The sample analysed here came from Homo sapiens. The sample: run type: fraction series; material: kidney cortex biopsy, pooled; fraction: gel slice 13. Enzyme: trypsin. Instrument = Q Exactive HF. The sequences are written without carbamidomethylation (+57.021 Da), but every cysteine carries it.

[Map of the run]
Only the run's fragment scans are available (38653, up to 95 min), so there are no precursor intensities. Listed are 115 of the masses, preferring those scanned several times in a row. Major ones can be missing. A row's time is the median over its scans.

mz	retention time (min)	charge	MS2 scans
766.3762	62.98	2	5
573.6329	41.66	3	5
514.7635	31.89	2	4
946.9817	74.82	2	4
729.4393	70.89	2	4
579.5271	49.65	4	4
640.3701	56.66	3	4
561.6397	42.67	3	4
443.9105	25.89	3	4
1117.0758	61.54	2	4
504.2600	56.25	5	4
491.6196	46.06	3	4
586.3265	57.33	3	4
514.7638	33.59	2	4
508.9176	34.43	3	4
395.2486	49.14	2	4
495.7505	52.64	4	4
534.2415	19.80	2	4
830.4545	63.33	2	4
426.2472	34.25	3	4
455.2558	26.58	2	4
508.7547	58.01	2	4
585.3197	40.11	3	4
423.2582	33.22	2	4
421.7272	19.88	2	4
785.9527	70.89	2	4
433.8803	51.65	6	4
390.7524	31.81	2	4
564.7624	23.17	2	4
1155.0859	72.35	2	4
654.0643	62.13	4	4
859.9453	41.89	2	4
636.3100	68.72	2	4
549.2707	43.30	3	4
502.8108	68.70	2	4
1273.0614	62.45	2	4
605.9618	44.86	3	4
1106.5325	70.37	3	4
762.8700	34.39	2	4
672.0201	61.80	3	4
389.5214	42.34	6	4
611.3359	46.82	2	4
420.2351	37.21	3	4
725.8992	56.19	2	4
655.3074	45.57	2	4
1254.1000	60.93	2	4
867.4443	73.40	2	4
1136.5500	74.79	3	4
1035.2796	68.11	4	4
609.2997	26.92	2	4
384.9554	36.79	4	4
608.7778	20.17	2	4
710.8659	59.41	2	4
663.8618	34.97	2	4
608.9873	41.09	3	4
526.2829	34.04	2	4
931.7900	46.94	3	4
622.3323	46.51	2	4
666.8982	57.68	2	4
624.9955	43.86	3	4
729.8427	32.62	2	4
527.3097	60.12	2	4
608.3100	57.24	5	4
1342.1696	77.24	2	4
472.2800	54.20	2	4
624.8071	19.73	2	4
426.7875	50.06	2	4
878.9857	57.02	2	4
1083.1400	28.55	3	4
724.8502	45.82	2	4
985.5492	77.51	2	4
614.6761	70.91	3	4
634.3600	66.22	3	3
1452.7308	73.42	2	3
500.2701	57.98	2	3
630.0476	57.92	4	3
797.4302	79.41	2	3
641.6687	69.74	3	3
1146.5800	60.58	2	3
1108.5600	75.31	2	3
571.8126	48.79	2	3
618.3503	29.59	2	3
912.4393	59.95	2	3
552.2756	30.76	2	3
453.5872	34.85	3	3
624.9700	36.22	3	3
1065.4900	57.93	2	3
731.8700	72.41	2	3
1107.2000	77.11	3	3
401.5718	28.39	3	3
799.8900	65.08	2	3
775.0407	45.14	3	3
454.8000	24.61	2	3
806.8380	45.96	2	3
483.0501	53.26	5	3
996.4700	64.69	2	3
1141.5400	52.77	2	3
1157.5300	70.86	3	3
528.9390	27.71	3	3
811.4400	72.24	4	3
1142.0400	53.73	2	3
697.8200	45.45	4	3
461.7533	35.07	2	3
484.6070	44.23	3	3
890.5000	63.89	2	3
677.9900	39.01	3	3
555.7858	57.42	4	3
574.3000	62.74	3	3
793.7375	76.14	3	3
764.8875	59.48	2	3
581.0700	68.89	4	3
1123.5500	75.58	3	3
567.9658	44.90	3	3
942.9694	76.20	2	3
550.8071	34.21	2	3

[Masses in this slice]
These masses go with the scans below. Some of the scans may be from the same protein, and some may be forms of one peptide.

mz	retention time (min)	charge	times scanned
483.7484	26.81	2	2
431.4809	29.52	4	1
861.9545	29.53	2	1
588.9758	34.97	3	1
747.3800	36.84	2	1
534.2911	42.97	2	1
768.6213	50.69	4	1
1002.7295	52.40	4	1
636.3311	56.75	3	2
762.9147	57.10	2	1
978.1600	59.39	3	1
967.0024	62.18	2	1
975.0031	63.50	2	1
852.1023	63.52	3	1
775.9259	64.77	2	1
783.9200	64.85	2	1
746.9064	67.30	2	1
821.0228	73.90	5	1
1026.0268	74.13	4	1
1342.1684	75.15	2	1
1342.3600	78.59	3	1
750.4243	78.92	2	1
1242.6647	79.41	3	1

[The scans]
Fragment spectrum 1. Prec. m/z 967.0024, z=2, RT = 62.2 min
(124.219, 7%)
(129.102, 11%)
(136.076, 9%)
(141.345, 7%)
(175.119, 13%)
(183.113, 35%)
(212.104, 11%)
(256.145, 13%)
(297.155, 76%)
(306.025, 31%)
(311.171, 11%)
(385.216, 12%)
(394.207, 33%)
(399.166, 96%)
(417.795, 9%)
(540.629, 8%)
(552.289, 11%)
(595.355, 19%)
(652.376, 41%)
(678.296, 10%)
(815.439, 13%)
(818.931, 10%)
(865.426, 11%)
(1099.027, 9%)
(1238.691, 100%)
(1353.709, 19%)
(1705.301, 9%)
Assigned peaks: y_3+ +HTK at 385.216; y_5+ +PL at 595.355; y_6+ +G at 652.376; y_7+ +Y at 815.439; y_11+ at 1238.691; y_12+ +D at 1353.709; y_14++ +PW at 818.931; b_2+ +[Delta:H(2)C(2)]-VG at 183.113; b_3+ +N at 297.155; b_4+ +P at 394.207; y_1-H2O+ at 129.102; internal NP at 212.104; internal PNV at 311.171; internal PWD at 399.166; immonium Y at 136.076
Potential peptides:
* [Delta:H(2)C(2)]-VGNPWDPNVLYGPLHTK	good, 85%
From: Alpha-aminoadipic semialdehyde dehydrogenase (ALDH7A1, P49419)

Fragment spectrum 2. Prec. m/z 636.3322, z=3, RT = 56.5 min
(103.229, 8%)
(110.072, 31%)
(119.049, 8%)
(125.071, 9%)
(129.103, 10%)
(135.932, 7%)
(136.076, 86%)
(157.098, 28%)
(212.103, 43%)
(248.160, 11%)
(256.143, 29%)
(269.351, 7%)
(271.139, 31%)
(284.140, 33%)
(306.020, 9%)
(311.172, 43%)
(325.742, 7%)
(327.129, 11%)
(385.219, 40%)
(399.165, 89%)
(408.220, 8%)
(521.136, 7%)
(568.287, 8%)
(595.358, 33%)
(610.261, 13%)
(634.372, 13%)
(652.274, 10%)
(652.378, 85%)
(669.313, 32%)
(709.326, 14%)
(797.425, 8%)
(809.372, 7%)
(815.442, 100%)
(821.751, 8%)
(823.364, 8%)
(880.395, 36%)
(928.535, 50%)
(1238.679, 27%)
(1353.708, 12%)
Against scan 1, the neutral mass is about 26.02 Da lighter. Recurring here: scan 1's y_3+, y_5+, y_6+, y_7+, y_11+ and y_12+. Shifted by that mass: scan 1's b_2+ to 157.098, b_3+ to 271.139.
Assigned peaks: y_2+ +TK at 248.160; y_3+ +H at 385.219; y_5+ +PL at 595.358; y_6+ +G at 652.378; y_7+ +Y at 815.442; y_7++ at 408.220; y_8+ +L at 928.535; y_11+ +PNV at 1238.679; y_12+ +D at 1353.708; b_2+ +VG at 157.098; b_3+ +N at 271.139; b_8+ at 880.395; y_6-H2O+ at 634.372; y_7-H2O+ at 797.425; b_6-NH3+ at 652.274; a_2+ at 129.103; internal NP at 212.103; internal PW-CO at 256.143; internal PW at 284.140; internal PNV at 311.172; internal DPN at 327.129; internal PWD at 399.165; internal PWDPN at 610.261; internal PWDPNV at 709.326; immonium H at 110.072; immonium Y at 136.076
Potential peptides:
* VGNPWDPNVLYGPLHTK	firm, 99%
From: Alpha-aminoadipic semialdehyde dehydrogenase (ALDH7A1, P49419)

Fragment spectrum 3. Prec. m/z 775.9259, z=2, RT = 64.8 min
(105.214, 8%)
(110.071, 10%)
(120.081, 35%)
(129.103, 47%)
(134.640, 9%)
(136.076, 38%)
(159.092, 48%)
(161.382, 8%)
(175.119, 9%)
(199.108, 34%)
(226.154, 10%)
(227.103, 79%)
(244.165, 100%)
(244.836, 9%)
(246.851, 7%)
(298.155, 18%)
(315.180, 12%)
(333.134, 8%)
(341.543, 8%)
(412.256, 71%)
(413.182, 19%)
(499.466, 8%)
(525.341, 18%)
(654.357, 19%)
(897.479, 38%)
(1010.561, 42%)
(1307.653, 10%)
Assigned peaks: y_2+ +PK at 244.165; y_4+ +PA at 412.256; y_5+ +I at 525.341; y_8+ +WAD at 897.479; y_9+ +I at 1010.561; b_2+ +[Delta:H(2)C(2)]-EA at 227.103; b_3+ +W at 413.182; b_5+ +KI at 654.357; b_11+ at 1307.653; y_1-H2O+ at 129.103; y_2-H2O+ at 226.154; a_2+ at 199.108; internal WK at 315.180; immonium W at 159.092
Potential peptides:
* [Delta:H(2)C(2)]-EAWKIWADIPAPK	good, 90%
From: Alpha-aminoadipic semialdehyde dehydrogenase (ALDH7A1, P49419)

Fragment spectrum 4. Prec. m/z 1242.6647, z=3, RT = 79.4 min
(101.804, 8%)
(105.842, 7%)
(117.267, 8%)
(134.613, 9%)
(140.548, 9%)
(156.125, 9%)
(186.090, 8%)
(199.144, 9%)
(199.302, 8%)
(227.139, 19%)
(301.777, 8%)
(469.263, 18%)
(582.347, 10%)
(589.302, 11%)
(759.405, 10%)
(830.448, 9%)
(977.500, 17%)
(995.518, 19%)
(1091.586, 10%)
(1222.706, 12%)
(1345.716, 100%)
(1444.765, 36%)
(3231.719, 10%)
Assigned peaks: y_6+ at 589.302; y_8+ +AV at 759.405; y_9+ +A at 830.448; y_10+ +F at 977.500; y_14+ at 1345.716; y_15+ +V at 1444.765; b_2+ +[Delta:H(2)C(2)]-SL at 227.139; b_4+ +LE at 469.263; b_5+ +L at 582.347; b_10+ at 995.518; b_11-NH3+ at 1091.586; a_2+ at 199.144
Potential peptides:
* [Delta:H(2)C(2)]-SLLELGGNNAIIAFEDADLSLVVPSALFAAVGTAGQR	tentative, 40%
From: Alpha-aminoadipic semialdehyde dehydrogenase (ALDH7A1, P49419), if the peptide is right

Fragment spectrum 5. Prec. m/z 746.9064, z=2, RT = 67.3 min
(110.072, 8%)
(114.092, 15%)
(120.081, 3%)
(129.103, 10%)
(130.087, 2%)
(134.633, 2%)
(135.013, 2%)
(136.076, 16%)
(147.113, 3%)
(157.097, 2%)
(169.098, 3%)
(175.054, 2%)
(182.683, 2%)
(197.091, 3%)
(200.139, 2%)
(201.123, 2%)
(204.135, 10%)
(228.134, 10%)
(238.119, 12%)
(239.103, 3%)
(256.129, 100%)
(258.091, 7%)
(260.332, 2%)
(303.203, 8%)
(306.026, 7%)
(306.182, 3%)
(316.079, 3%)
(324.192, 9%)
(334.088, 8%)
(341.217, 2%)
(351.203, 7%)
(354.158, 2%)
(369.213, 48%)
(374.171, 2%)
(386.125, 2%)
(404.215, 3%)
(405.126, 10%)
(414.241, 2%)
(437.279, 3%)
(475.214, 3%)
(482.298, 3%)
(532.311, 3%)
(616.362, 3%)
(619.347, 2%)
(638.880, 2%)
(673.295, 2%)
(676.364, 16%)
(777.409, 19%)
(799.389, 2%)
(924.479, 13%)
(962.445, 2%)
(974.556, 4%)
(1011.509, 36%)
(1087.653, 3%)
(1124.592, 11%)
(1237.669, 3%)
Assigned peaks: y_1+ +K at 147.113; y_2+ +G at 204.135; y_3+ +V at 303.203; y_5+ +TQ at 532.311; y_6+ +S at 619.347; y_7+ +G at 676.364; y_8+ +T at 777.409; y_9+ +F at 924.479; y_10+ +S at 1011.509; y_11+ +L at 1124.592; y_12+ +L at 1237.669; b_2+ +[Acetyl]-VN at 256.129; b_3+ +L at 369.213; b_4+ +L at 482.298; y_1-H2O+ at 129.103; y_1-NH3+ at 130.087; b_2-H2O+ at 238.119; b_2-NH3+ at 239.103; b_3-H2O+ at 351.203; a_1+ at 114.092; a_2+ at 228.134; a_3+ at 341.217; internal VG at 157.097; internal LS at 201.123; immonium F at 120.081
Potential peptides:
* [Acetyl]-VNLLSFTGSTQVGK	fair, 80%
From: Alpha-aminoadipic semialdehyde dehydrogenase (ALDH7A1, P49419), if the peptide is right

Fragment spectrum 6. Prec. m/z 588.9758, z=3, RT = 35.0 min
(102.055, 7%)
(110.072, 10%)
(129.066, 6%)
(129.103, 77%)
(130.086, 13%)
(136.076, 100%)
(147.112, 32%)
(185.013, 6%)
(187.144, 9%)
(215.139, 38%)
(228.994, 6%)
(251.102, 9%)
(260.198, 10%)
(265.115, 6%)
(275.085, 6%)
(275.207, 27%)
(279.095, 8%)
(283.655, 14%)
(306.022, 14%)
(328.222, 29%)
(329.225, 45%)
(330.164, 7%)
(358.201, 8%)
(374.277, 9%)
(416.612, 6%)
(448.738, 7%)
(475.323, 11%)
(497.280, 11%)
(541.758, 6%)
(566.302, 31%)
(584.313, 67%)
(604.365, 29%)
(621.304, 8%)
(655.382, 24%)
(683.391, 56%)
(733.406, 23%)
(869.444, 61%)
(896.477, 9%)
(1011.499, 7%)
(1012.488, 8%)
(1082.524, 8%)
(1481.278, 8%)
Assigned peaks: y_1+ +K at 147.112; y_2+ +K at 275.207; y_3+ +V at 374.277; y_4+ +T at 475.323; y_5+ +E at 604.365; y_6+ +E at 733.406; y_7+ +Y at 896.477; y_7++ at 448.738; y_8+ +D at 1011.499; y_9+ +A at 1082.524; b_4+ at 497.280; b_5+ +S at 584.313; b_8+ +VAD at 869.444; y_1-H2O+ at 129.103; y_1-NH3+ at 130.086; y_6-H2O++ at 358.201; b_5-H2O+ at 566.302; b_5-H2O++ at 283.655; internal DY-CO at 251.102; internal DY at 279.095; internal ETV at 330.164; immonium E at 102.055; immonium Y at 136.076
Potential peptides:
* [Acetyl]-VRQASVADYEETVKK	good, 85%
From: Alpha-aminoadipic semialdehyde dehydrogenase (ALDH7A1, P49419)

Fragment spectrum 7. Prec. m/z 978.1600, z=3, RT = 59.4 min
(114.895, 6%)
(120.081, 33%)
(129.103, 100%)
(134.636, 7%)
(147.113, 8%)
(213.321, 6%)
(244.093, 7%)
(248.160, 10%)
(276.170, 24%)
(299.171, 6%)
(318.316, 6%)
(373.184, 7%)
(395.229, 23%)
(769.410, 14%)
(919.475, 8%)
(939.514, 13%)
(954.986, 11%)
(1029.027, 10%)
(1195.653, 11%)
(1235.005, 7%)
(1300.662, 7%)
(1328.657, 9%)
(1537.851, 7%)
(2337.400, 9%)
Assigned peaks: y_1+ +K at 147.113; y_2+ +T at 248.160; y_3+ +F at 395.229; y_7+ at 769.410; y_9+ +GL at 939.514; y_16++ at 919.475; y_17++ +A at 954.986; y_23++ at 1328.657; b_2+ +FK at 276.170; y_1-H2O+ at 129.103; b_3-NH3+ at 373.184; internal NE at 244.093; internal QGL at 299.171; immonium F at 120.081
Potential peptides:
* FKNEEEVFAWNNEVKQGLSSSIFTK via the M+1 peak	good, 85%
From: Alpha-aminoadipic semialdehyde dehydrogenase (ALDH7A1, P49419)

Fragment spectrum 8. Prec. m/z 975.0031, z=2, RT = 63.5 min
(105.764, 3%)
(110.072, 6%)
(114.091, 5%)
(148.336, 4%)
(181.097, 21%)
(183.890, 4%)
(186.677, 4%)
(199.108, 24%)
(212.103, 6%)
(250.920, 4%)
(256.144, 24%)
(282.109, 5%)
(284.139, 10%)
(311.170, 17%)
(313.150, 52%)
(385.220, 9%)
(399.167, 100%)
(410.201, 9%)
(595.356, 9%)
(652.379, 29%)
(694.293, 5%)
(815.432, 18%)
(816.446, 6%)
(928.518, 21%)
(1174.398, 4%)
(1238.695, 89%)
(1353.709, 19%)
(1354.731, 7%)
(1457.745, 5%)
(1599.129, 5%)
Against scan 2, the neutral mass is about 42.02 Da heavier. Shared peaks include that scan's y_3+, y_5+, y_6+, y_7+, y_8+, y_11+ and y_12+. Shifted by that mass: that scan's b_2+ to 199.108, b_3+ to 313.150.
Assigned peaks: y_3+ +HTK at 385.220; y_5+ +PL at 595.356; y_6+ +G at 652.379; y_7+ +Y at 815.432; y_8+ +L at 928.518; y_11+ +PNV at 1238.695; y_12+ +D at 1353.709; b_2+ +[Acetyl]-VG at 199.108; b_3+ +N at 313.150; b_4+ +P at 410.201; b_2-H2O+ at 181.097; b_6-NH3+ at 694.293; a_1+ at 114.091; internal NP at 212.103; internal PW-CO at 256.144; internal PW at 284.139; internal PNV at 311.170; internal PWD at 399.167; immonium H at 110.072
Potential peptides:
* [Acetyl]-VGNPWDPNVLYGPLHTK	good, 85%
From: Alpha-aminoadipic semialdehyde dehydrogenase (ALDH7A1, P49419)

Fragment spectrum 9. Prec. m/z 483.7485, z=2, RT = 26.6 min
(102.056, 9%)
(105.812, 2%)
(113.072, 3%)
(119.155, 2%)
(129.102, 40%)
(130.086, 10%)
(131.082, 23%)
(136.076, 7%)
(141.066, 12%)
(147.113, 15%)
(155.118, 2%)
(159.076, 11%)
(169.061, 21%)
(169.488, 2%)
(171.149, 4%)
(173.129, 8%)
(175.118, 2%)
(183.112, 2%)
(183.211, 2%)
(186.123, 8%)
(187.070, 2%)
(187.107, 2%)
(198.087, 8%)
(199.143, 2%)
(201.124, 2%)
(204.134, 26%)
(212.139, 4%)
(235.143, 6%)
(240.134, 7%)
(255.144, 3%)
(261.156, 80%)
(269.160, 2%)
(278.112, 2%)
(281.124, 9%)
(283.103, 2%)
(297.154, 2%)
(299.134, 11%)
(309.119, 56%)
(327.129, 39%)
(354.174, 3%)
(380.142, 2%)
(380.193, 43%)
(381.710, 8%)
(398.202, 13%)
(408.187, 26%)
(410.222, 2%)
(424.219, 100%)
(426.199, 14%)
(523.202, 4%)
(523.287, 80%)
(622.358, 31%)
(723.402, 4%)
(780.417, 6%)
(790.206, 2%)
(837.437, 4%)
Assigned peaks: y_1+ +K at 147.113; y_2+ +G at 204.134; y_3+ +G at 261.156; y_4+ +Y at 424.219; y_5+ +V at 523.287; y_6+ +V at 622.358; y_7+ +T at 723.402; y_8+ +G at 780.417; b_2+ +EG at 187.070; y_1-H2O+ at 129.102; y_1-NH3+ at 130.086; y_2-H2O+ at 186.123; y_2-NH3+ at 187.107; y_8-H2O++ at 381.710; y_9-H2O++ at 410.222; b_2-H2O+ at 169.061; b_4-H2O+ at 327.129; b_5-H2O+ at 426.199; a_1+ at 102.056; a_2+ at 159.076; internal VV-CO at 171.149; internal TV-CO at 173.129; internal TV-H2O at 183.112; internal VV at 199.143; internal TV at 201.124; internal YGG at 278.112; immonium Y at 136.076
Potential peptides:
* EGGTVVYGGK	firm, 99%
From: Alpha-aminoadipic semialdehyde dehydrogenase (ALDH7A1, P49419)

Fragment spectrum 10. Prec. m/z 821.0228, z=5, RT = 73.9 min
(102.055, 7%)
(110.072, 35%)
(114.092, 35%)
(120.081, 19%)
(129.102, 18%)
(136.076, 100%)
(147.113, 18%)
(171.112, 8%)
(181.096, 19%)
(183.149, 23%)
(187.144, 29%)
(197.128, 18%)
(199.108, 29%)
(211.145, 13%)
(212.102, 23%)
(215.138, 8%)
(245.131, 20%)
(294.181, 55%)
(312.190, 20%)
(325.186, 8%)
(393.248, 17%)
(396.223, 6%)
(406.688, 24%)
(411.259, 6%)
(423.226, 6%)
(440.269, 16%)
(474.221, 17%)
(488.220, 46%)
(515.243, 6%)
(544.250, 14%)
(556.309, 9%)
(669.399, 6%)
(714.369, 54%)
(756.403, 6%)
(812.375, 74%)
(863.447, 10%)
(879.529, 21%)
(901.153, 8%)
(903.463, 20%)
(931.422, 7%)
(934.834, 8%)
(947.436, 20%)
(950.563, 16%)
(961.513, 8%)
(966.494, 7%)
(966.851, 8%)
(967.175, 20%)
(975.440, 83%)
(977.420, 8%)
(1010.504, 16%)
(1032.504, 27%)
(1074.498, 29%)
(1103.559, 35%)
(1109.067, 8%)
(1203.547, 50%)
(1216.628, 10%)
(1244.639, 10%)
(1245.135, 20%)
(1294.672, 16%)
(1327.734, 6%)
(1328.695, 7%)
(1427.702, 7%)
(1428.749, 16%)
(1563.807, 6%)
Assigned peaks: y_1+ +K at 147.113; y_2+ +F at 294.181; y_3+ +V at 393.248; y_3++ at 197.128; y_4+ +Y at 556.309; y_5+ +L at 669.399; y_7+ +PI at 879.529; y_7++ at 440.269; y_8+ +A at 950.563; y_11+ +ETF at 1327.734; y_12+ +T at 1428.749; y_20++ at 1109.067; y_23++ +TGL at 1244.639; y_27+++ at 966.851; y_29++ +VE at 1563.807; b_4+ at 544.250; b_7+ +PGN at 812.375; b_7++ at 406.688; b_8+ +Y at 975.440; b_8++ at 488.220; b_9+ +V at 1074.498; b_10+ +E at 1203.547; y_1-H2O+ at 129.102; b_9-CH4SO+ at 1010.504; a_2+ at 245.131; a_8+ at 947.436; internal GL at 171.112; internal PT-H2O at 181.096; internal PI-CO at 183.149; internal TI-CO at 187.144; internal PT at 199.108; internal PI at 211.145; internal TI at 215.138; internal PTI at 312.190; internal PTIV at 411.259; immonium E at 102.055; immonium H at 110.072; immonium F at 120.081; immonium Y at 136.076; y_23++ isotope at 1245.135
Potential peptides:
* [Delta:H(2)C(2)]-VM[Oxidation]DRPGNYVEPTIVTGLGHDASIAHTETFAPILYVFK	tentative, 40%
From: Alpha-aminoadipic semialdehyde dehydrogenase (ALDH7A1, P49419), if the peptide is right

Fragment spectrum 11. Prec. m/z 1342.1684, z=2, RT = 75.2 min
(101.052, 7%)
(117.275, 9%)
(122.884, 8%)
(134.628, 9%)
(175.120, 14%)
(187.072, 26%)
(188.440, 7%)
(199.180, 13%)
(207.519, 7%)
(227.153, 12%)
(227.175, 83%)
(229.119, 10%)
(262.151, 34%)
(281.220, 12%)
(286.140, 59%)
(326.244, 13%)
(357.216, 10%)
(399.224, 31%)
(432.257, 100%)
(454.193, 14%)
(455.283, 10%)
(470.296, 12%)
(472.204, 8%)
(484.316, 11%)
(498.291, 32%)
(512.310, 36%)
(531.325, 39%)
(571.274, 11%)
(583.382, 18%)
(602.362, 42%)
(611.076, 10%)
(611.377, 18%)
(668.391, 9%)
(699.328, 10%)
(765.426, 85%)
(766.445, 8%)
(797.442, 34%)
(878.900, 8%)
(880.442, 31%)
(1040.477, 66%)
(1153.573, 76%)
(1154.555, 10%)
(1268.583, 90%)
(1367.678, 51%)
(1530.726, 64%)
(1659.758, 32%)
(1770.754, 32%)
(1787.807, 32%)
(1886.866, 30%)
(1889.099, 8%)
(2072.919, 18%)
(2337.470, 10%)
Assigned peaks: y_1+ +R at 175.120; y_2+ +S at 262.151; y_4+ +GL at 432.257; y_5+ +V at 531.325; y_6+ +A at 602.362; y_7+ +Y at 765.426; y_8+ +D at 880.442; y_9+ +C at 1040.477; y_10+ +I at 1153.573; y_11+ +D at 1268.583; y_12+ +V at 1367.678; y_13+ +Y at 1530.726; y_14+ +E at 1659.758; y_15+ +Q at 1787.807; y_16+ +V at 1886.866; y_18+ +GE at 2072.919; b_2+ +IL at 227.175; b_3+ +V at 326.244; b_4+ +E at 455.283; b_5+ +G at 512.310; b_6+ +V at 611.377; b_7+ +G at 668.391; b_8+ +E at 797.442; a_2+ at 199.180; a_5+ at 484.316; a_6+ at 583.382; internal EG at 187.072; internal VE at 229.119; internal VEG at 286.140; internal VGLS at 357.216; internal LVEG at 399.224
Potential peptides:
* ILVEGVGEVQEYVDICDYAVGLSR	firm, 99%
From: Alpha-aminoadipic semialdehyde dehydrogenase (ALDH7A1, P49419)

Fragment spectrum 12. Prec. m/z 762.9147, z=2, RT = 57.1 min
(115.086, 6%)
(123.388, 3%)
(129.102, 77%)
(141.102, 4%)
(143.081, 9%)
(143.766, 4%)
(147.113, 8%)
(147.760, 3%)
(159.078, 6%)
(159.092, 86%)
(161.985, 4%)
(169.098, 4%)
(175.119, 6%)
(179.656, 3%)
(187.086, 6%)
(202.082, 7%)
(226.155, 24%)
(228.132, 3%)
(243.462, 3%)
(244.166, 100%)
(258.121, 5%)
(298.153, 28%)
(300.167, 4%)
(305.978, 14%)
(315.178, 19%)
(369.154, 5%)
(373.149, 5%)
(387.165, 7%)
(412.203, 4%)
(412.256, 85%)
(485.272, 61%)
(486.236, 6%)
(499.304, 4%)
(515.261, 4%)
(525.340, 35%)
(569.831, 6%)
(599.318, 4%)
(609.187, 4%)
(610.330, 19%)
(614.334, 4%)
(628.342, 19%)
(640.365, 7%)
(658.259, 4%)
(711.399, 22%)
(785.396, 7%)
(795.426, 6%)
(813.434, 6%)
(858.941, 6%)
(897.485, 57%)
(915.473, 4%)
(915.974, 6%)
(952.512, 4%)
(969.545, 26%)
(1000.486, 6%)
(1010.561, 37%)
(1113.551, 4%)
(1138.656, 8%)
Against scan 3, the neutral mass is about 26.02 Da lighter. The peaks in common include that scan's y_2+, y_4+, y_5+, y_8+ and y_9+. Shifted by that mass: scan 3's b_3+ to 387.165, b_5+ to 628.342.
Assigned peaks: y_1+ +K at 147.113; y_2+ +P at 244.166; y_4+ +PA at 412.256; y_5+ +I at 525.340; y_6+ +D at 640.365; y_7+ +A at 711.399; y_8+ +W at 897.485; y_9+ +I at 1010.561; y_10+ +K at 1138.656; y_10++ at 569.831; b_3+ +EAW at 387.165; b_4+ +K at 515.261; b_5+ +I at 628.342; b_8+ +WAD at 1000.486; b_9+ +I at 1113.551; y_1-H2O+ at 129.102; y_2-H2O+ at 226.155; b_3-H2O+ at 369.154; b_5-H2O+ at 610.330; internal PA-CO at 141.102; internal PA at 169.098; internal AW at 258.121; internal IW at 300.167; internal WAD at 373.149; internal IWAD at 486.236; internal AWKI at 499.304; immonium W at 159.092
Potential peptides:
* EAWKIWADIPAPK	firm, 99%
From: Alpha-aminoadipic semialdehyde dehydrogenase (ALDH7A1, P49419)

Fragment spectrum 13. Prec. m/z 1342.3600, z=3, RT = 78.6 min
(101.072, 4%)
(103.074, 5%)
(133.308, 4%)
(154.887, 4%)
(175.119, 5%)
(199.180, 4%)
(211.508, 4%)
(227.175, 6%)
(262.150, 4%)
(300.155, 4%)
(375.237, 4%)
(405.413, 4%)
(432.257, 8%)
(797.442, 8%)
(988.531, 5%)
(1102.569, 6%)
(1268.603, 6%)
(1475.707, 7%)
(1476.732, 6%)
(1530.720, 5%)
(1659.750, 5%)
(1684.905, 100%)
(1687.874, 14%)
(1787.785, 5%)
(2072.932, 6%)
Relative to scan 11, the neutral mass is about 1341.74 Da heavier. Shared peaks include that scan's y_1+, y_2+, y_4+, y_11+, y_13+, y_14+ and y_18+.
Assigned peaks: y_1+ +R at 175.119; y_2+ +S at 262.150; y_3+ +L at 375.237; y_4+ +G at 432.257; y_11+ at 1268.603; y_13+ +YV at 1530.720; y_14+ +E at 1659.750; y_18+ at 2072.932; a_1+ at 101.072
Potential peptides:
* QVLGSLVSLEMGKILVEGVGEVQEYVDICDYAVGLSR	tentative, 60%
From: Alpha-aminoadipic semialdehyde dehydrogenase (ALDH7A1, P49419), if the peptide is right

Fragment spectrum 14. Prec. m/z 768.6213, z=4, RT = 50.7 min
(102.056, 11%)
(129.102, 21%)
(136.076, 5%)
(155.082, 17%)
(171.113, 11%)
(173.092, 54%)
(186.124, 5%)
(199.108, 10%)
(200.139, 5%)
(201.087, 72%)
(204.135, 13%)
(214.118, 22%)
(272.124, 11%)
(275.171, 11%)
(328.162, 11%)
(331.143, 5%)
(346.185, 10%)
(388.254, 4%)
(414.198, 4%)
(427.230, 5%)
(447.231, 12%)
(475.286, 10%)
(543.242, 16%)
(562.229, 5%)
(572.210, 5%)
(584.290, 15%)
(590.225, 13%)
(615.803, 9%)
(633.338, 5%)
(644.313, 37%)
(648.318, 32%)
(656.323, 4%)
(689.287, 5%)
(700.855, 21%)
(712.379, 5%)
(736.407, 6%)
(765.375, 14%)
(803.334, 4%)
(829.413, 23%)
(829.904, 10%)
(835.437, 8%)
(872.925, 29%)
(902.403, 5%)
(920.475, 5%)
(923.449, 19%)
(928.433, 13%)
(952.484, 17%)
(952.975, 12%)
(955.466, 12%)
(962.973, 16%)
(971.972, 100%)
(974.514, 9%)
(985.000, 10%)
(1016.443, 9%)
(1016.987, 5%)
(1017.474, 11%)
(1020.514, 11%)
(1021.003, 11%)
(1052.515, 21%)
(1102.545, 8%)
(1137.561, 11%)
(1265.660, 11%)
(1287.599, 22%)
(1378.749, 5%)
Assigned peaks: y_4+ at 346.185; y_5+ +T at 447.231; y_6+ +H at 584.290; y_7+ +K at 712.379; y_10+ +GGE at 955.466; y_11+ +F at 1102.545; y_13++ +GA at 615.803; y_14+ +G at 1287.599; y_14++ at 644.313; y_15++ +I at 700.855; y_16++ +E at 765.375; y_18++ +GA at 829.413; y_19++ +S at 872.925; y_20++ +T at 923.449; y_21++ +P at 971.972; y_21+++ at 648.318; b_6+ at 590.225; b_7+ +V at 689.287; b_8+ +N at 803.334; b_9+ +V at 902.403; b_10+ +N at 1016.443; b_29+++ at 928.433; y_21-H2O++ at 962.973; b_6-H2O+ at 572.210; a_6+ at 562.229; internal GI at 171.113; internal AE-CO at 173.092; internal VN-CO at 186.124; internal PT at 199.108; internal AE at 201.087; internal VN at 214.118; internal NVN at 328.162; internal CGI at 331.143; internal PTSGA at 414.198; internal VNVN at 427.230; internal PTSGAE at 543.242; immonium E at 102.056
Potential peptides:
* GSDCGIVNVNIPTSGAEIGGAFGGEKHTGGGR	firm, 99%
From: Alpha-aminoadipic semialdehyde dehydrogenase (ALDH7A1, P49419)

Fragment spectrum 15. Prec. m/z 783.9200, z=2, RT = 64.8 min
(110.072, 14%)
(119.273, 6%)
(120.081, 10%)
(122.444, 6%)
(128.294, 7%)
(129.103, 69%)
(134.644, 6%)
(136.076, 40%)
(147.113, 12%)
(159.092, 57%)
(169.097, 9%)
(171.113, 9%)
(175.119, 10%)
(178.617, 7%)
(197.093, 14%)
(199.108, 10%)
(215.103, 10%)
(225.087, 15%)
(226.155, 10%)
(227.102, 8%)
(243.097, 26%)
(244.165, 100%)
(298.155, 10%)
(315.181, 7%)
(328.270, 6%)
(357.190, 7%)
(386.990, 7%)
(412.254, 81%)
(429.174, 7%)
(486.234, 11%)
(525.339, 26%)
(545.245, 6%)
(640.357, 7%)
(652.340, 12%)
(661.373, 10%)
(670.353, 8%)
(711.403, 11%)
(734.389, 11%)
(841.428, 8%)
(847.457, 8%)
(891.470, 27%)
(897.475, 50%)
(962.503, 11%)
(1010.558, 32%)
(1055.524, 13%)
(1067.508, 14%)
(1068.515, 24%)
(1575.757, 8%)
Against scan 12, this peptide measures about 42.01 Da heavier. Shared peaks include that scan's y_1+, y_2+, y_4+, y_5+, y_6+, y_7+, y_8+ and y_9+. Moved by the same mass: scan 12's b_3+ to 429.174, b_5+ to 670.353.
Assigned peaks: y_1+ +K at 147.113; y_2+ +P at 244.165; y_4+ +PA at 412.254; y_5+ +I at 525.339; y_6+ +D at 640.357; y_7+ +A at 711.403; y_8+ +W at 897.475; y_9+ +I at 1010.558; b_2+ +[Acetyl]-EA at 243.097; b_3+ +W at 429.174; b_5+ +KI at 670.353; y_1-H2O+ at 129.103; y_2-H2O+ at 226.155; b_2-H2O+ at 225.087; b_5-H2O+ at 652.340; a_2+ at 215.103; internal PA at 169.097; internal WK at 315.181; internal IWAD at 486.234; immonium W at 159.092
Potential peptides:
* [Acetyl]-EAWKIWADIPAPK	good, 85%
From: Alpha-aminoadipic semialdehyde dehydrogenase (ALDH7A1, P49419)

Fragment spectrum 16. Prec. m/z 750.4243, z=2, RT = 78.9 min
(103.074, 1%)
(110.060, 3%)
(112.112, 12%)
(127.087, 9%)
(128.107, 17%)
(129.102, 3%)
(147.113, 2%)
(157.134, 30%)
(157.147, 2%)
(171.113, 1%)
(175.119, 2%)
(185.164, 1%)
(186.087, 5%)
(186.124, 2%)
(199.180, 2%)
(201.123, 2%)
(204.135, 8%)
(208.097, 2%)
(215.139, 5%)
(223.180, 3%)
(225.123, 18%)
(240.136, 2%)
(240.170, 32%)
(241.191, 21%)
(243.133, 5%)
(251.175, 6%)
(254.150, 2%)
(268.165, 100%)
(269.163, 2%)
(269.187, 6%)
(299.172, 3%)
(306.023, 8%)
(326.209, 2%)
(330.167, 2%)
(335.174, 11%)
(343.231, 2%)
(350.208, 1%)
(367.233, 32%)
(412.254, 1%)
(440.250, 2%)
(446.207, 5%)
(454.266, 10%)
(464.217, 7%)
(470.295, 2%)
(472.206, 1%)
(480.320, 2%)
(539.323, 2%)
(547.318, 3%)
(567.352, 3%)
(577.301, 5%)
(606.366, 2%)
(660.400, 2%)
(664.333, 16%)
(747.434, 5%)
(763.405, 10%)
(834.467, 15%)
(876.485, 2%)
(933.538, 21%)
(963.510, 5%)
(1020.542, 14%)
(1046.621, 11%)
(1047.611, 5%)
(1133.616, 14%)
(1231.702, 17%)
Assigned peaks: y_1+ +K at 147.113; y_2+ +G at 204.135; y_3+ +M at 335.174; y_4+ +E at 464.217; y_5+ +L at 577.301; y_6+ +S at 664.333; y_7+ +V at 763.405; y_8+ +L at 876.485; y_9+ +S at 963.510; y_10+ +G at 1020.542; y_11+ +L at 1133.616; b_2+ +[Delta:H(2)C(2)]-IQ at 268.165; b_3+ +V at 367.233; b_4+ +L at 480.320; y_1-H2O+ at 129.102; y_2-H2O+ at 186.124; y_4-H2O+ at 446.207; b_3-NH3+ at 350.208; b_6-H2O+ at 606.366; a_1+ at 112.112; a_2+ at 240.170; internal LG at 171.113; internal SL at 201.123; internal LE-CO at 215.139; internal LE-H2O at 225.123; internal LE at 243.133; internal SLE at 330.167
Potential peptides:
* [Delta:H(2)C(2)]-IQVLGSLVSLEMGK	good, 85%
From: Alpha-aminoadipic semialdehyde dehydrogenase (ALDH7A1, P49419)

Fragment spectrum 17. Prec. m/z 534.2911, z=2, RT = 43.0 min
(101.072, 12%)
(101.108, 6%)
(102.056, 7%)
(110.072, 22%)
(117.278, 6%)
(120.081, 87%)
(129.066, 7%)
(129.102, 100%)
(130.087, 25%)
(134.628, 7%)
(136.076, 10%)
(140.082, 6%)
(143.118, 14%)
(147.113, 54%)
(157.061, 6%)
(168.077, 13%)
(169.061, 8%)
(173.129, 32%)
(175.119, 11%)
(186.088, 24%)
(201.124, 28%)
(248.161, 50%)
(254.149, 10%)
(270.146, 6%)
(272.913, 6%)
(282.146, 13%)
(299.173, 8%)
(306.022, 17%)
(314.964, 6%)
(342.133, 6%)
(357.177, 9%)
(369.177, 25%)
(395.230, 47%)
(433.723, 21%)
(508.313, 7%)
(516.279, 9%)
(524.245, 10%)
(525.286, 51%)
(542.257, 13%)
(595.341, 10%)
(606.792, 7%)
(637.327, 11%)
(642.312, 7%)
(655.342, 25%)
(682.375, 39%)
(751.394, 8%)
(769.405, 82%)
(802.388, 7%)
Assigned peaks: y_1+ +K at 147.113; y_2+ +T at 248.161; y_3+ +F at 395.230; y_4+ +I at 508.313; y_5+ +S at 595.341; y_6+ +S at 682.375; y_7+ +S at 769.405; b_2+ +QG at 186.088; b_3+ +L at 299.173; y_1-H2O+ at 129.102; y_1-NH3+ at 130.087; y_7-H2O+ at 751.394; b_2-H2O+ at 168.077; b_2-NH3+ at 169.061; b_3-NH3+ at 282.146; b_4-NH3+ at 369.177; b_6-H2O+ at 542.257; b_7-H2O+ at 655.342; a_1+ at 101.072; prec-H2O++ at 525.286; internal LS-CO at 173.129; internal LS at 201.124; immonium K at 101.108; immonium F at 120.081
Potential peptides:
* QGLSSSIFTK	firm, 99%
From: Alpha-aminoadipic semialdehyde dehydrogenase (ALDH7A1, P49419)

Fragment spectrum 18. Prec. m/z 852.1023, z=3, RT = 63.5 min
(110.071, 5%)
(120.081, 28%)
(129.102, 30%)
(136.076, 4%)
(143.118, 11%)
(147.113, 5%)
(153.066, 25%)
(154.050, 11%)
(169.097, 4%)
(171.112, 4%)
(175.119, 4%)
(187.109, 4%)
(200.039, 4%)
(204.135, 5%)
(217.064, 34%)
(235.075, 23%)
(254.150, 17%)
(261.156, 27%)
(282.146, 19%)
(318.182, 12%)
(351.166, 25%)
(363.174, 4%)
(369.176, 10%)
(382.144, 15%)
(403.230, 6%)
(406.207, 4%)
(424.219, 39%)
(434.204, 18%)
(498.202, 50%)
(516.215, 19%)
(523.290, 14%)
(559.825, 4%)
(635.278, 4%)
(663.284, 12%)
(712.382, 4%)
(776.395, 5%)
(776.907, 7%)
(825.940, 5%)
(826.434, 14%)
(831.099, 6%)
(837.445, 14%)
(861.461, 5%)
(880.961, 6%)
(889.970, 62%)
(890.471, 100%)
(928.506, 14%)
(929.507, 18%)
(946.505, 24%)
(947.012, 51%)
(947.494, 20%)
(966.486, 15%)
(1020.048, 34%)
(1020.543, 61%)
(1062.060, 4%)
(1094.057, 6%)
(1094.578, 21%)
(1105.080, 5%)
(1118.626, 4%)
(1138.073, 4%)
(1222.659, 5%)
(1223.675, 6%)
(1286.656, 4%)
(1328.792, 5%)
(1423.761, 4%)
Against scan 9, the neutral mass is about 1587.80 Da heavier. Recurring here: that scan's y_1+, y_2+, y_3+, y_4+ and y_5+.
Assigned peaks: y_1+ +K at 147.113; y_2+ +G at 204.135; y_3+ +G at 261.156; y_4+ +Y at 424.219; y_5+ +V at 523.290; y_9+ at 837.445; y_10+ +E at 966.486; y_11+ +K at 1094.578; y_15++ at 776.395; y_16++ +V at 825.940; y_17++ +A at 861.461; y_18++ +G at 889.970; y_19++ +L at 946.505; y_20++ +F at 1020.048; b_3+ +[Gln->pyro-Glu]-QAV at 282.146; b_4+ +S at 369.176; b_5+ +M[Oxidation] at 516.215; b_6+ +F at 663.284; y_1-H2O+ at 129.102; y_2-NH3+ at 187.109; y_4-H2O+ at 406.207; y_18-H2O++ at 880.961; b_4-H2O+ at 351.166; b_5-H2O+ at 498.202; a_3+ at 254.150; internal AV-CO at 143.118; internal AV at 171.112; internal SM[Oxidation]-H2O at 217.064; internal SM[Oxidation] at 235.075; internal FLG at 318.182; internal SM[Oxidation]F at 382.144; immonium F at 120.081; immonium Y at 136.076; y_18++ isotope at 890.471; y_19++ isotope at 947.012; y_20++ isotope at 1020.543
Potential peptides:
* [Gln->pyro-Glu]-QAVSM[Oxidation]FLGAVEEAKKEGGTVVYGGK	firm, 99%
From: Alpha-aminoadipic semialdehyde dehydrogenase (ALDH7A1, P49419)

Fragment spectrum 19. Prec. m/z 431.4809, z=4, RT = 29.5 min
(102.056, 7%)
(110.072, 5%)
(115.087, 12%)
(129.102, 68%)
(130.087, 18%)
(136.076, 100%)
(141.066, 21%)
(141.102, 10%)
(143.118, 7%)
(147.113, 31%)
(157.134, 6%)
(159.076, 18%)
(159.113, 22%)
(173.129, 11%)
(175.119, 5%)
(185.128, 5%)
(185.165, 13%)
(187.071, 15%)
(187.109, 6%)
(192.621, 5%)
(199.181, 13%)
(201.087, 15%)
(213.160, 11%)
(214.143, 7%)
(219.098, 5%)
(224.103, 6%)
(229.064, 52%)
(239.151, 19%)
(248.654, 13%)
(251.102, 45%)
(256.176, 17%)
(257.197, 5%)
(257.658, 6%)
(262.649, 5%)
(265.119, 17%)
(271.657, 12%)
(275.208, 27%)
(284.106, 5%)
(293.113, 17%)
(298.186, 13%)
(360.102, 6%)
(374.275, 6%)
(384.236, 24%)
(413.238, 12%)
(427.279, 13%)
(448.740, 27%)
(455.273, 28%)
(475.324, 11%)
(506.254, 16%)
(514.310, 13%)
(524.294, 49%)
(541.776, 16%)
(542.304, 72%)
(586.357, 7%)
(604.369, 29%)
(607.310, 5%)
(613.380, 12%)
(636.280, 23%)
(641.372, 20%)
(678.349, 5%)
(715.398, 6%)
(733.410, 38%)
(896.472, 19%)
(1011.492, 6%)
Compared with scan 6, this peptide measures about 42.01 Da lighter. Shared peaks include that scan's y_2+, y_3+, y_4+, y_5+, y_6+, y_7+, y_7++ and y_8+. Shifted by that mass: that scan's b_4+ to 455.273, b_5+ to 542.304.
Assigned peaks: y_1+ +K at 147.113; y_2+ +K at 275.208; y_3+ +V at 374.275; y_4+ +T at 475.324; y_4+++ at 159.113; y_5+ +E at 604.369; y_6+ +E at 733.410; y_7+ +Y at 896.472; y_7++ at 448.740; y_8+ +D at 1011.492; y_8++ at 506.254; y_9++ +A at 541.776; b_2+ +VR at 256.176; b_3+ +Q at 384.236; b_3++ at 192.621; b_4+ +A at 455.273; b_5+ +S at 542.304; b_5++ at 271.657; b_6+ +V at 641.372; y_1-H2O+ at 129.102; y_1-NH3+ at 130.087; y_2-H2O+ at 257.197; y_5-H2O+ at 586.357; y_6-H2O+ at 715.398; b_2-NH3+ at 239.151; b_5-H2O+ at 524.294; b_5-H2O++ at 262.649; a_4+ at 427.279; a_5+ at 514.310; a_6+ at 613.380; internal AS-H2O at 141.066; internal AS at 159.076; internal AD at 187.071; internal SV at 187.109; internal YE-CO at 265.119; internal YE at 293.113; immonium E at 102.056; immonium Y at 136.076
Potential peptides:
* VRQASVADYEETVKK	firm, 99%
From: Alpha-aminoadipic semialdehyde dehydrogenase (ALDH7A1, P49419)

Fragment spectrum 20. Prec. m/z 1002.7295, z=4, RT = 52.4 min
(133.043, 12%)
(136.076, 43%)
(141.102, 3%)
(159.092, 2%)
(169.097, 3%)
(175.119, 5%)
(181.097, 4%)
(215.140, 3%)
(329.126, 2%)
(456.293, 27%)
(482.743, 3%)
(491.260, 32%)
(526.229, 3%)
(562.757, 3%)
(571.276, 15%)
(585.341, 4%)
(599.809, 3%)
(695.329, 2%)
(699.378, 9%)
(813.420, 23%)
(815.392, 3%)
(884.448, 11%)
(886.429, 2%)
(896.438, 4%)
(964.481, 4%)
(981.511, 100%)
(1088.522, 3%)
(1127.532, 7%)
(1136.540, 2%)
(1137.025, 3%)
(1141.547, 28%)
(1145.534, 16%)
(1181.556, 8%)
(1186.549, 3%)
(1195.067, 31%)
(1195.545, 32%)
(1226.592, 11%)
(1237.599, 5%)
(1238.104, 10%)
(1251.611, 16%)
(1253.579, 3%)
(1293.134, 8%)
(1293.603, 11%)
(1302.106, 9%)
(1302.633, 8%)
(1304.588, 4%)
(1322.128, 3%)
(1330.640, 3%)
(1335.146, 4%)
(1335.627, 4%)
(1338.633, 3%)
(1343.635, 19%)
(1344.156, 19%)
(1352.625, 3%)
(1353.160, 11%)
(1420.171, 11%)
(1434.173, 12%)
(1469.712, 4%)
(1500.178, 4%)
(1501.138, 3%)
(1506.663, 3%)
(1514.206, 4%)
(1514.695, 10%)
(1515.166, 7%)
Assigned peaks: y_1+ +R at 175.119; y_4+ +PIA at 456.293; y_5+ +E at 585.341; y_6+ +N at 699.378; y_7+ +N at 813.420; y_8+ +A at 884.448; y_9+ +P at 981.511; y_9++ at 491.260; y_10+ +C at 1141.547; y_10++ at 571.276; y_11+ +Y at 1304.588; y_27++ at 1469.712; y_35+++ at 1293.603; b_10+ at 1127.532; b_11+ +V at 1226.592; b_12++ +Y at 695.329; b_21++ at 1145.534; b_22++ +V at 1195.067; b_23++ +I at 1251.611; b_24++ +T at 1302.106; b_26++ +TY at 1434.173; b_27++ +C at 1514.206; y_9-NH3+ at 964.481; y_9-NH3++ at 482.743; y_10-NH3++ at 562.757; b_15-H2O++ at 815.392; b_21-H2O++ at 1136.540; b_21-NH3++ at 1137.025; b_22-NH3++ at 1186.549; b_24-H2O++ at 1293.134; b_25-H2O++ at 1343.635; b_25-NH3++ at 1344.156; a_2+ at 215.140; internal PA-CO at 141.102; internal PA at 169.097; internal CPA at 329.126; internal PANNE at 526.229; immonium C(cam) at 133.043; immonium Y at 136.076; immonium W at 159.092; b_27++ isotope at 1514.695
Potential peptides:
* ELGLREENEGVYNGSWGGRGEVITTYCPANNEPIAR	firm, 99%
From: Alpha-aminoadipic semialdehyde dehydrogenase (ALDH7A1, P49419)

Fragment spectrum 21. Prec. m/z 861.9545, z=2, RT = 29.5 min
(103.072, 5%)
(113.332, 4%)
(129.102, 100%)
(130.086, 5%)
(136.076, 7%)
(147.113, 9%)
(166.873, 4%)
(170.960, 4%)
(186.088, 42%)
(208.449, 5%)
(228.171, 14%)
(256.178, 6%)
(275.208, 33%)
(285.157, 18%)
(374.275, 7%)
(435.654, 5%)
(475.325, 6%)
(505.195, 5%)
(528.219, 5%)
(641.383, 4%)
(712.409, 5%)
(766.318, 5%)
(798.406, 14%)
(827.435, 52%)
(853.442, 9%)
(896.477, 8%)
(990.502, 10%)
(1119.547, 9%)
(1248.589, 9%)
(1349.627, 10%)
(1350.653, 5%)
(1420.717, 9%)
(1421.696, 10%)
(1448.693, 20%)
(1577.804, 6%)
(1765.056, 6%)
Same neutral mass as scan 19, at another charge and at about the same time. The peaks in common include that scan's b_2+, b_6+, y_1+, y_2+, y_3+, y_4+ and y_7+.
Assigned peaks: y_1+ +K at 147.113; y_2+ +K at 275.208; y_3+ +V at 374.275; y_4+ +T at 475.325; y_7+ +YEE at 896.477; b_2+ +VR at 256.178; b_6+ at 641.383; b_7+ +A at 712.409; b_8+ +D at 827.435; b_9+ +Y at 990.502; b_10+ +E at 1119.547; b_11+ +E at 1248.589; b_12+ +T at 1349.627; b_13+ +V at 1448.693; y_1-H2O+ at 129.102; y_1-NH3+ at 130.086; a_13+ at 1420.717; prec-NH3++ at 853.442; internal VK at 228.171; immonium Y at 136.076
Potential peptides:
* VRQASVADYEETVKK	firm, 99%
From: Alpha-aminoadipic semialdehyde dehydrogenase (ALDH7A1, P49419)

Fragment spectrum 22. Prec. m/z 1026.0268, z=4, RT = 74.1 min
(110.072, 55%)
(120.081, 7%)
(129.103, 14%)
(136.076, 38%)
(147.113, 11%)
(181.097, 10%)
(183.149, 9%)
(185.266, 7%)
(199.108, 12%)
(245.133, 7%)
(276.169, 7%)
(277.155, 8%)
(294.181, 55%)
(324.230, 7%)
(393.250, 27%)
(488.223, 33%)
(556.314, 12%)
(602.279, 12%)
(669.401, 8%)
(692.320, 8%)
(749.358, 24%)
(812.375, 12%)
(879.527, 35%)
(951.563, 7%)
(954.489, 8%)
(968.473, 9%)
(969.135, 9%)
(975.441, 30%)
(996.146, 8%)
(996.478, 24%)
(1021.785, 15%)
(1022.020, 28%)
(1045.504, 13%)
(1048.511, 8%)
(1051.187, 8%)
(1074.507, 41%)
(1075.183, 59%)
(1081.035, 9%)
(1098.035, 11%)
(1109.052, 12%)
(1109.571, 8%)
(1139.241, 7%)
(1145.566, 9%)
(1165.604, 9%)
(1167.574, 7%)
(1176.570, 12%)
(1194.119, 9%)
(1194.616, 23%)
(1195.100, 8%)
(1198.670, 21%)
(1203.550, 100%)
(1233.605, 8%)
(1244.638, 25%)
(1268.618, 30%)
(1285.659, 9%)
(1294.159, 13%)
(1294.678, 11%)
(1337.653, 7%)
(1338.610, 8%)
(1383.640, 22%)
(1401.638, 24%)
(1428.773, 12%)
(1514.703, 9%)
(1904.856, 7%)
Assigned peaks: y_1+ +K at 147.113; y_2+ +F at 294.181; y_3+ +V at 393.250; y_4+ +Y at 556.314; y_5+ +L at 669.401; y_7+ +PI at 879.527; y_10+ +TFA at 1198.670; y_12+ +TE at 1428.773; y_20++ at 1109.052; y_21++ +L at 1165.604; y_22++ +G at 1194.119; y_23++ +T at 1244.638; y_24++ +V at 1294.159; b_7+ at 812.375; b_8+ +Y at 975.441; b_8++ at 488.223; b_9+ +V at 1074.507; b_10+ +E at 1203.550; b_10++ at 602.279; b_12+ +PT at 1401.638; b_13+ +I at 1514.703; b_22++ at 1176.570; b_24++ +IA at 1268.618; b_27+++ +HTE at 968.473; b_29+++ +TF at 1051.187; y_1-H2O+ at 129.103; y_2-H2O+ at 276.169; y_2-NH3+ at 277.155; y_24-NH3++ at 1285.659; b_12-CH4SO+ at 1337.653; b_12-H2O+ at 1383.640; b_12-H2O++ at 692.320; b_13-NH3++ at 749.358; b_22-H2O++ at 1167.574; a_2+ at 245.133; prec-NH3++++ at 1021.785; internal PT-H2O at 181.097; internal PT at 199.108; internal PIL at 324.230; immonium H at 110.072; immonium F at 120.081; immonium Y at 136.076; y_22++ isotope at 1194.616
Potential peptides:
* [Delta:H(2)C(2)]-VM[Oxidation]DRPGNYVEPTIVTGLGHDASIAHTETFAPILYVFK	tentative, 50%
* [Delta:H(2)C(2)]-VMDRP[Oxidation]GNYVEPTIVTGLGHDASIAHTETFAPILYVFK	speculative, 5%
From: Alpha-aminoadipic semialdehyde dehydrogenase (ALDH7A1, P49419), if the peptide is right

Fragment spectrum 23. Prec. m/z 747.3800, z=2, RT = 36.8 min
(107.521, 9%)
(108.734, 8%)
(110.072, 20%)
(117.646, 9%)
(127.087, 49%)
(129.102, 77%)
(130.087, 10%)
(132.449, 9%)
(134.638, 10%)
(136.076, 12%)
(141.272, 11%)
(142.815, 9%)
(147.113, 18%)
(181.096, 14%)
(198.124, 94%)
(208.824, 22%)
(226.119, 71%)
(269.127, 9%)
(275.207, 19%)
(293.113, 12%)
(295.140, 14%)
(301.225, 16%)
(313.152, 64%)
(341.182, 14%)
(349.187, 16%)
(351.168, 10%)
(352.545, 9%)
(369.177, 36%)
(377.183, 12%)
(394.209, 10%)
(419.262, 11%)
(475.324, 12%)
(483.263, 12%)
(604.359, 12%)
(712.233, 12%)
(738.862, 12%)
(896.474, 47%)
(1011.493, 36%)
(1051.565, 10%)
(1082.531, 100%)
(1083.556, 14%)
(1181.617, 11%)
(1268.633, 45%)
Compared with scan 21, this peptide measures about 229.15 Da lighter. Shared peaks include scan 21's y_1+, y_2+, y_4+ and y_7+. Shifted by that mass: scan 21's b_7+ to 483.263 (b_5+ here).
Assigned peaks: y_1+ +K at 147.113; y_2+ +K at 275.207; y_4+ +TV at 475.324; y_5+ +E at 604.359; y_7+ +YE at 896.474; y_8+ +D at 1011.493; y_9+ +A at 1082.531; y_10+ +V at 1181.617; y_11+ +S at 1268.633; b_2+ +[Delta:H(2)C(2)]-QA at 226.119; b_3+ +S at 313.152; b_5+ +VA at 483.263; y_1-H2O+ at 129.102; y_1-NH3+ at 130.087; b_3-H2O+ at 295.140; b_4-H2O+ at 394.209; a_1+ at 127.087; a_2+ at 198.124; prec-NH3++ at 738.862; internal YE at 293.113; immonium Y at 136.076
Potential peptides:
* [Delta:H(2)C(2)]-QASVADYEETVKK	good, 90%
From: Alpha-aminoadipic semialdehyde dehydrogenase (ALDH7A1, P49419)

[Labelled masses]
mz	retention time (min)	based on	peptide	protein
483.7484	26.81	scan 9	EGGTVVYGGK	ALDH7A1
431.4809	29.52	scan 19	VRQASVADYEETVKK	ALDH7A1
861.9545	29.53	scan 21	VRQASVADYEETVKK	ALDH7A1
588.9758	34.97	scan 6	[Acetyl]-VRQASVADYEETVKK	ALDH7A1
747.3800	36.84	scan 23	[Delta:H(2)C(2)]-QASVADYEETVKK	ALDH7A1
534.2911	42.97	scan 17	QGLSSSIFTK	ALDH7A1
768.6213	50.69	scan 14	GSDCGIVNVNIPTSGAEIGGAFGGEKHTGGGR	ALDH7A1
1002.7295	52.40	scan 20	ELGLREENEGVYNGSWGGRGEVITTYCPANNEPIAR	ALDH7A1
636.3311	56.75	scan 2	VGNPWDPNVLYGPLHTK	ALDH7A1
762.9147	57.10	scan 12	EAWKIWADIPAPK	ALDH7A1
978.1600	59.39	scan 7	FKNEEEVFAWNNEVKQGLSSSIFTK via the M+1 peak	ALDH7A1
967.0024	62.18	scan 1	[Delta:H(2)C(2)]-VGNPWDPNVLYGPLHTK	ALDH7A1
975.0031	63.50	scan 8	[Acetyl]-VGNPWDPNVLYGPLHTK	ALDH7A1
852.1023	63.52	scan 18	[Gln->pyro-Glu]-QAVSM[Oxidation]FLGAVEEAKKEGGTVVYGGK	ALDH7A1
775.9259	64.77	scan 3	[Delta:H(2)C(2)]-EAWKIWADIPAPK	ALDH7A1
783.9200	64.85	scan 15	[Acetyl]-EAWKIWADIPAPK	ALDH7A1
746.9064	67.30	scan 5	[Acetyl]-VNLLSFTGSTQVGK (uncertain)	ALDH7A1, if the peptide is right
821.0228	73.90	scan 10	[Delta:H(2)C(2)]-VM[Oxidation]DRPGNYVEPTIVTGLGHDASIAHTETFAPILYVFK (only a guess)	ALDH7A1, if the peptide is right
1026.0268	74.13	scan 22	[Delta:H(2)C(2)]-VM[Oxidation]DRPGNYVEPTIVTGLGHDASIAHTETFAPILYVFK (uncertain)	ALDH7A1, if the peptide is right
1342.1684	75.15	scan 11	ILVEGVGEVQEYVDICDYAVGLSR	ALDH7A1
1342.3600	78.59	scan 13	QVLGSLVSLEMGKILVEGVGEVQEYVDICDYAVGLSR (uncertain)	ALDH7A1, if the peptide is right
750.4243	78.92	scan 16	[Delta:H(2)C(2)]-IQVLGSLVSLEMGK	ALDH7A1
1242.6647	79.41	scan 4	[Delta:H(2)C(2)]-SLLELGGNNAIIAFEDADLSLVVPSALFAAVGTAGQR (only a guess)	ALDH7A1, if the peptide is right

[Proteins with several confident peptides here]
- Scans 1, 2, 3, 6, 7, 8, 9, 11, 12, 14, 15, 16, 17, 18, 19, 20, 21 and 23: 12 peptides of Alpha-aminoadipic semialdehyde dehydrogenase (ALDH7A1, P49419). These scans cover residues 44-94, 97-109, 125-162, 359-400, 438-462 and 475-506 of its 539 residues. Scans 4, 5, 10, 13 and 22 may belong here too.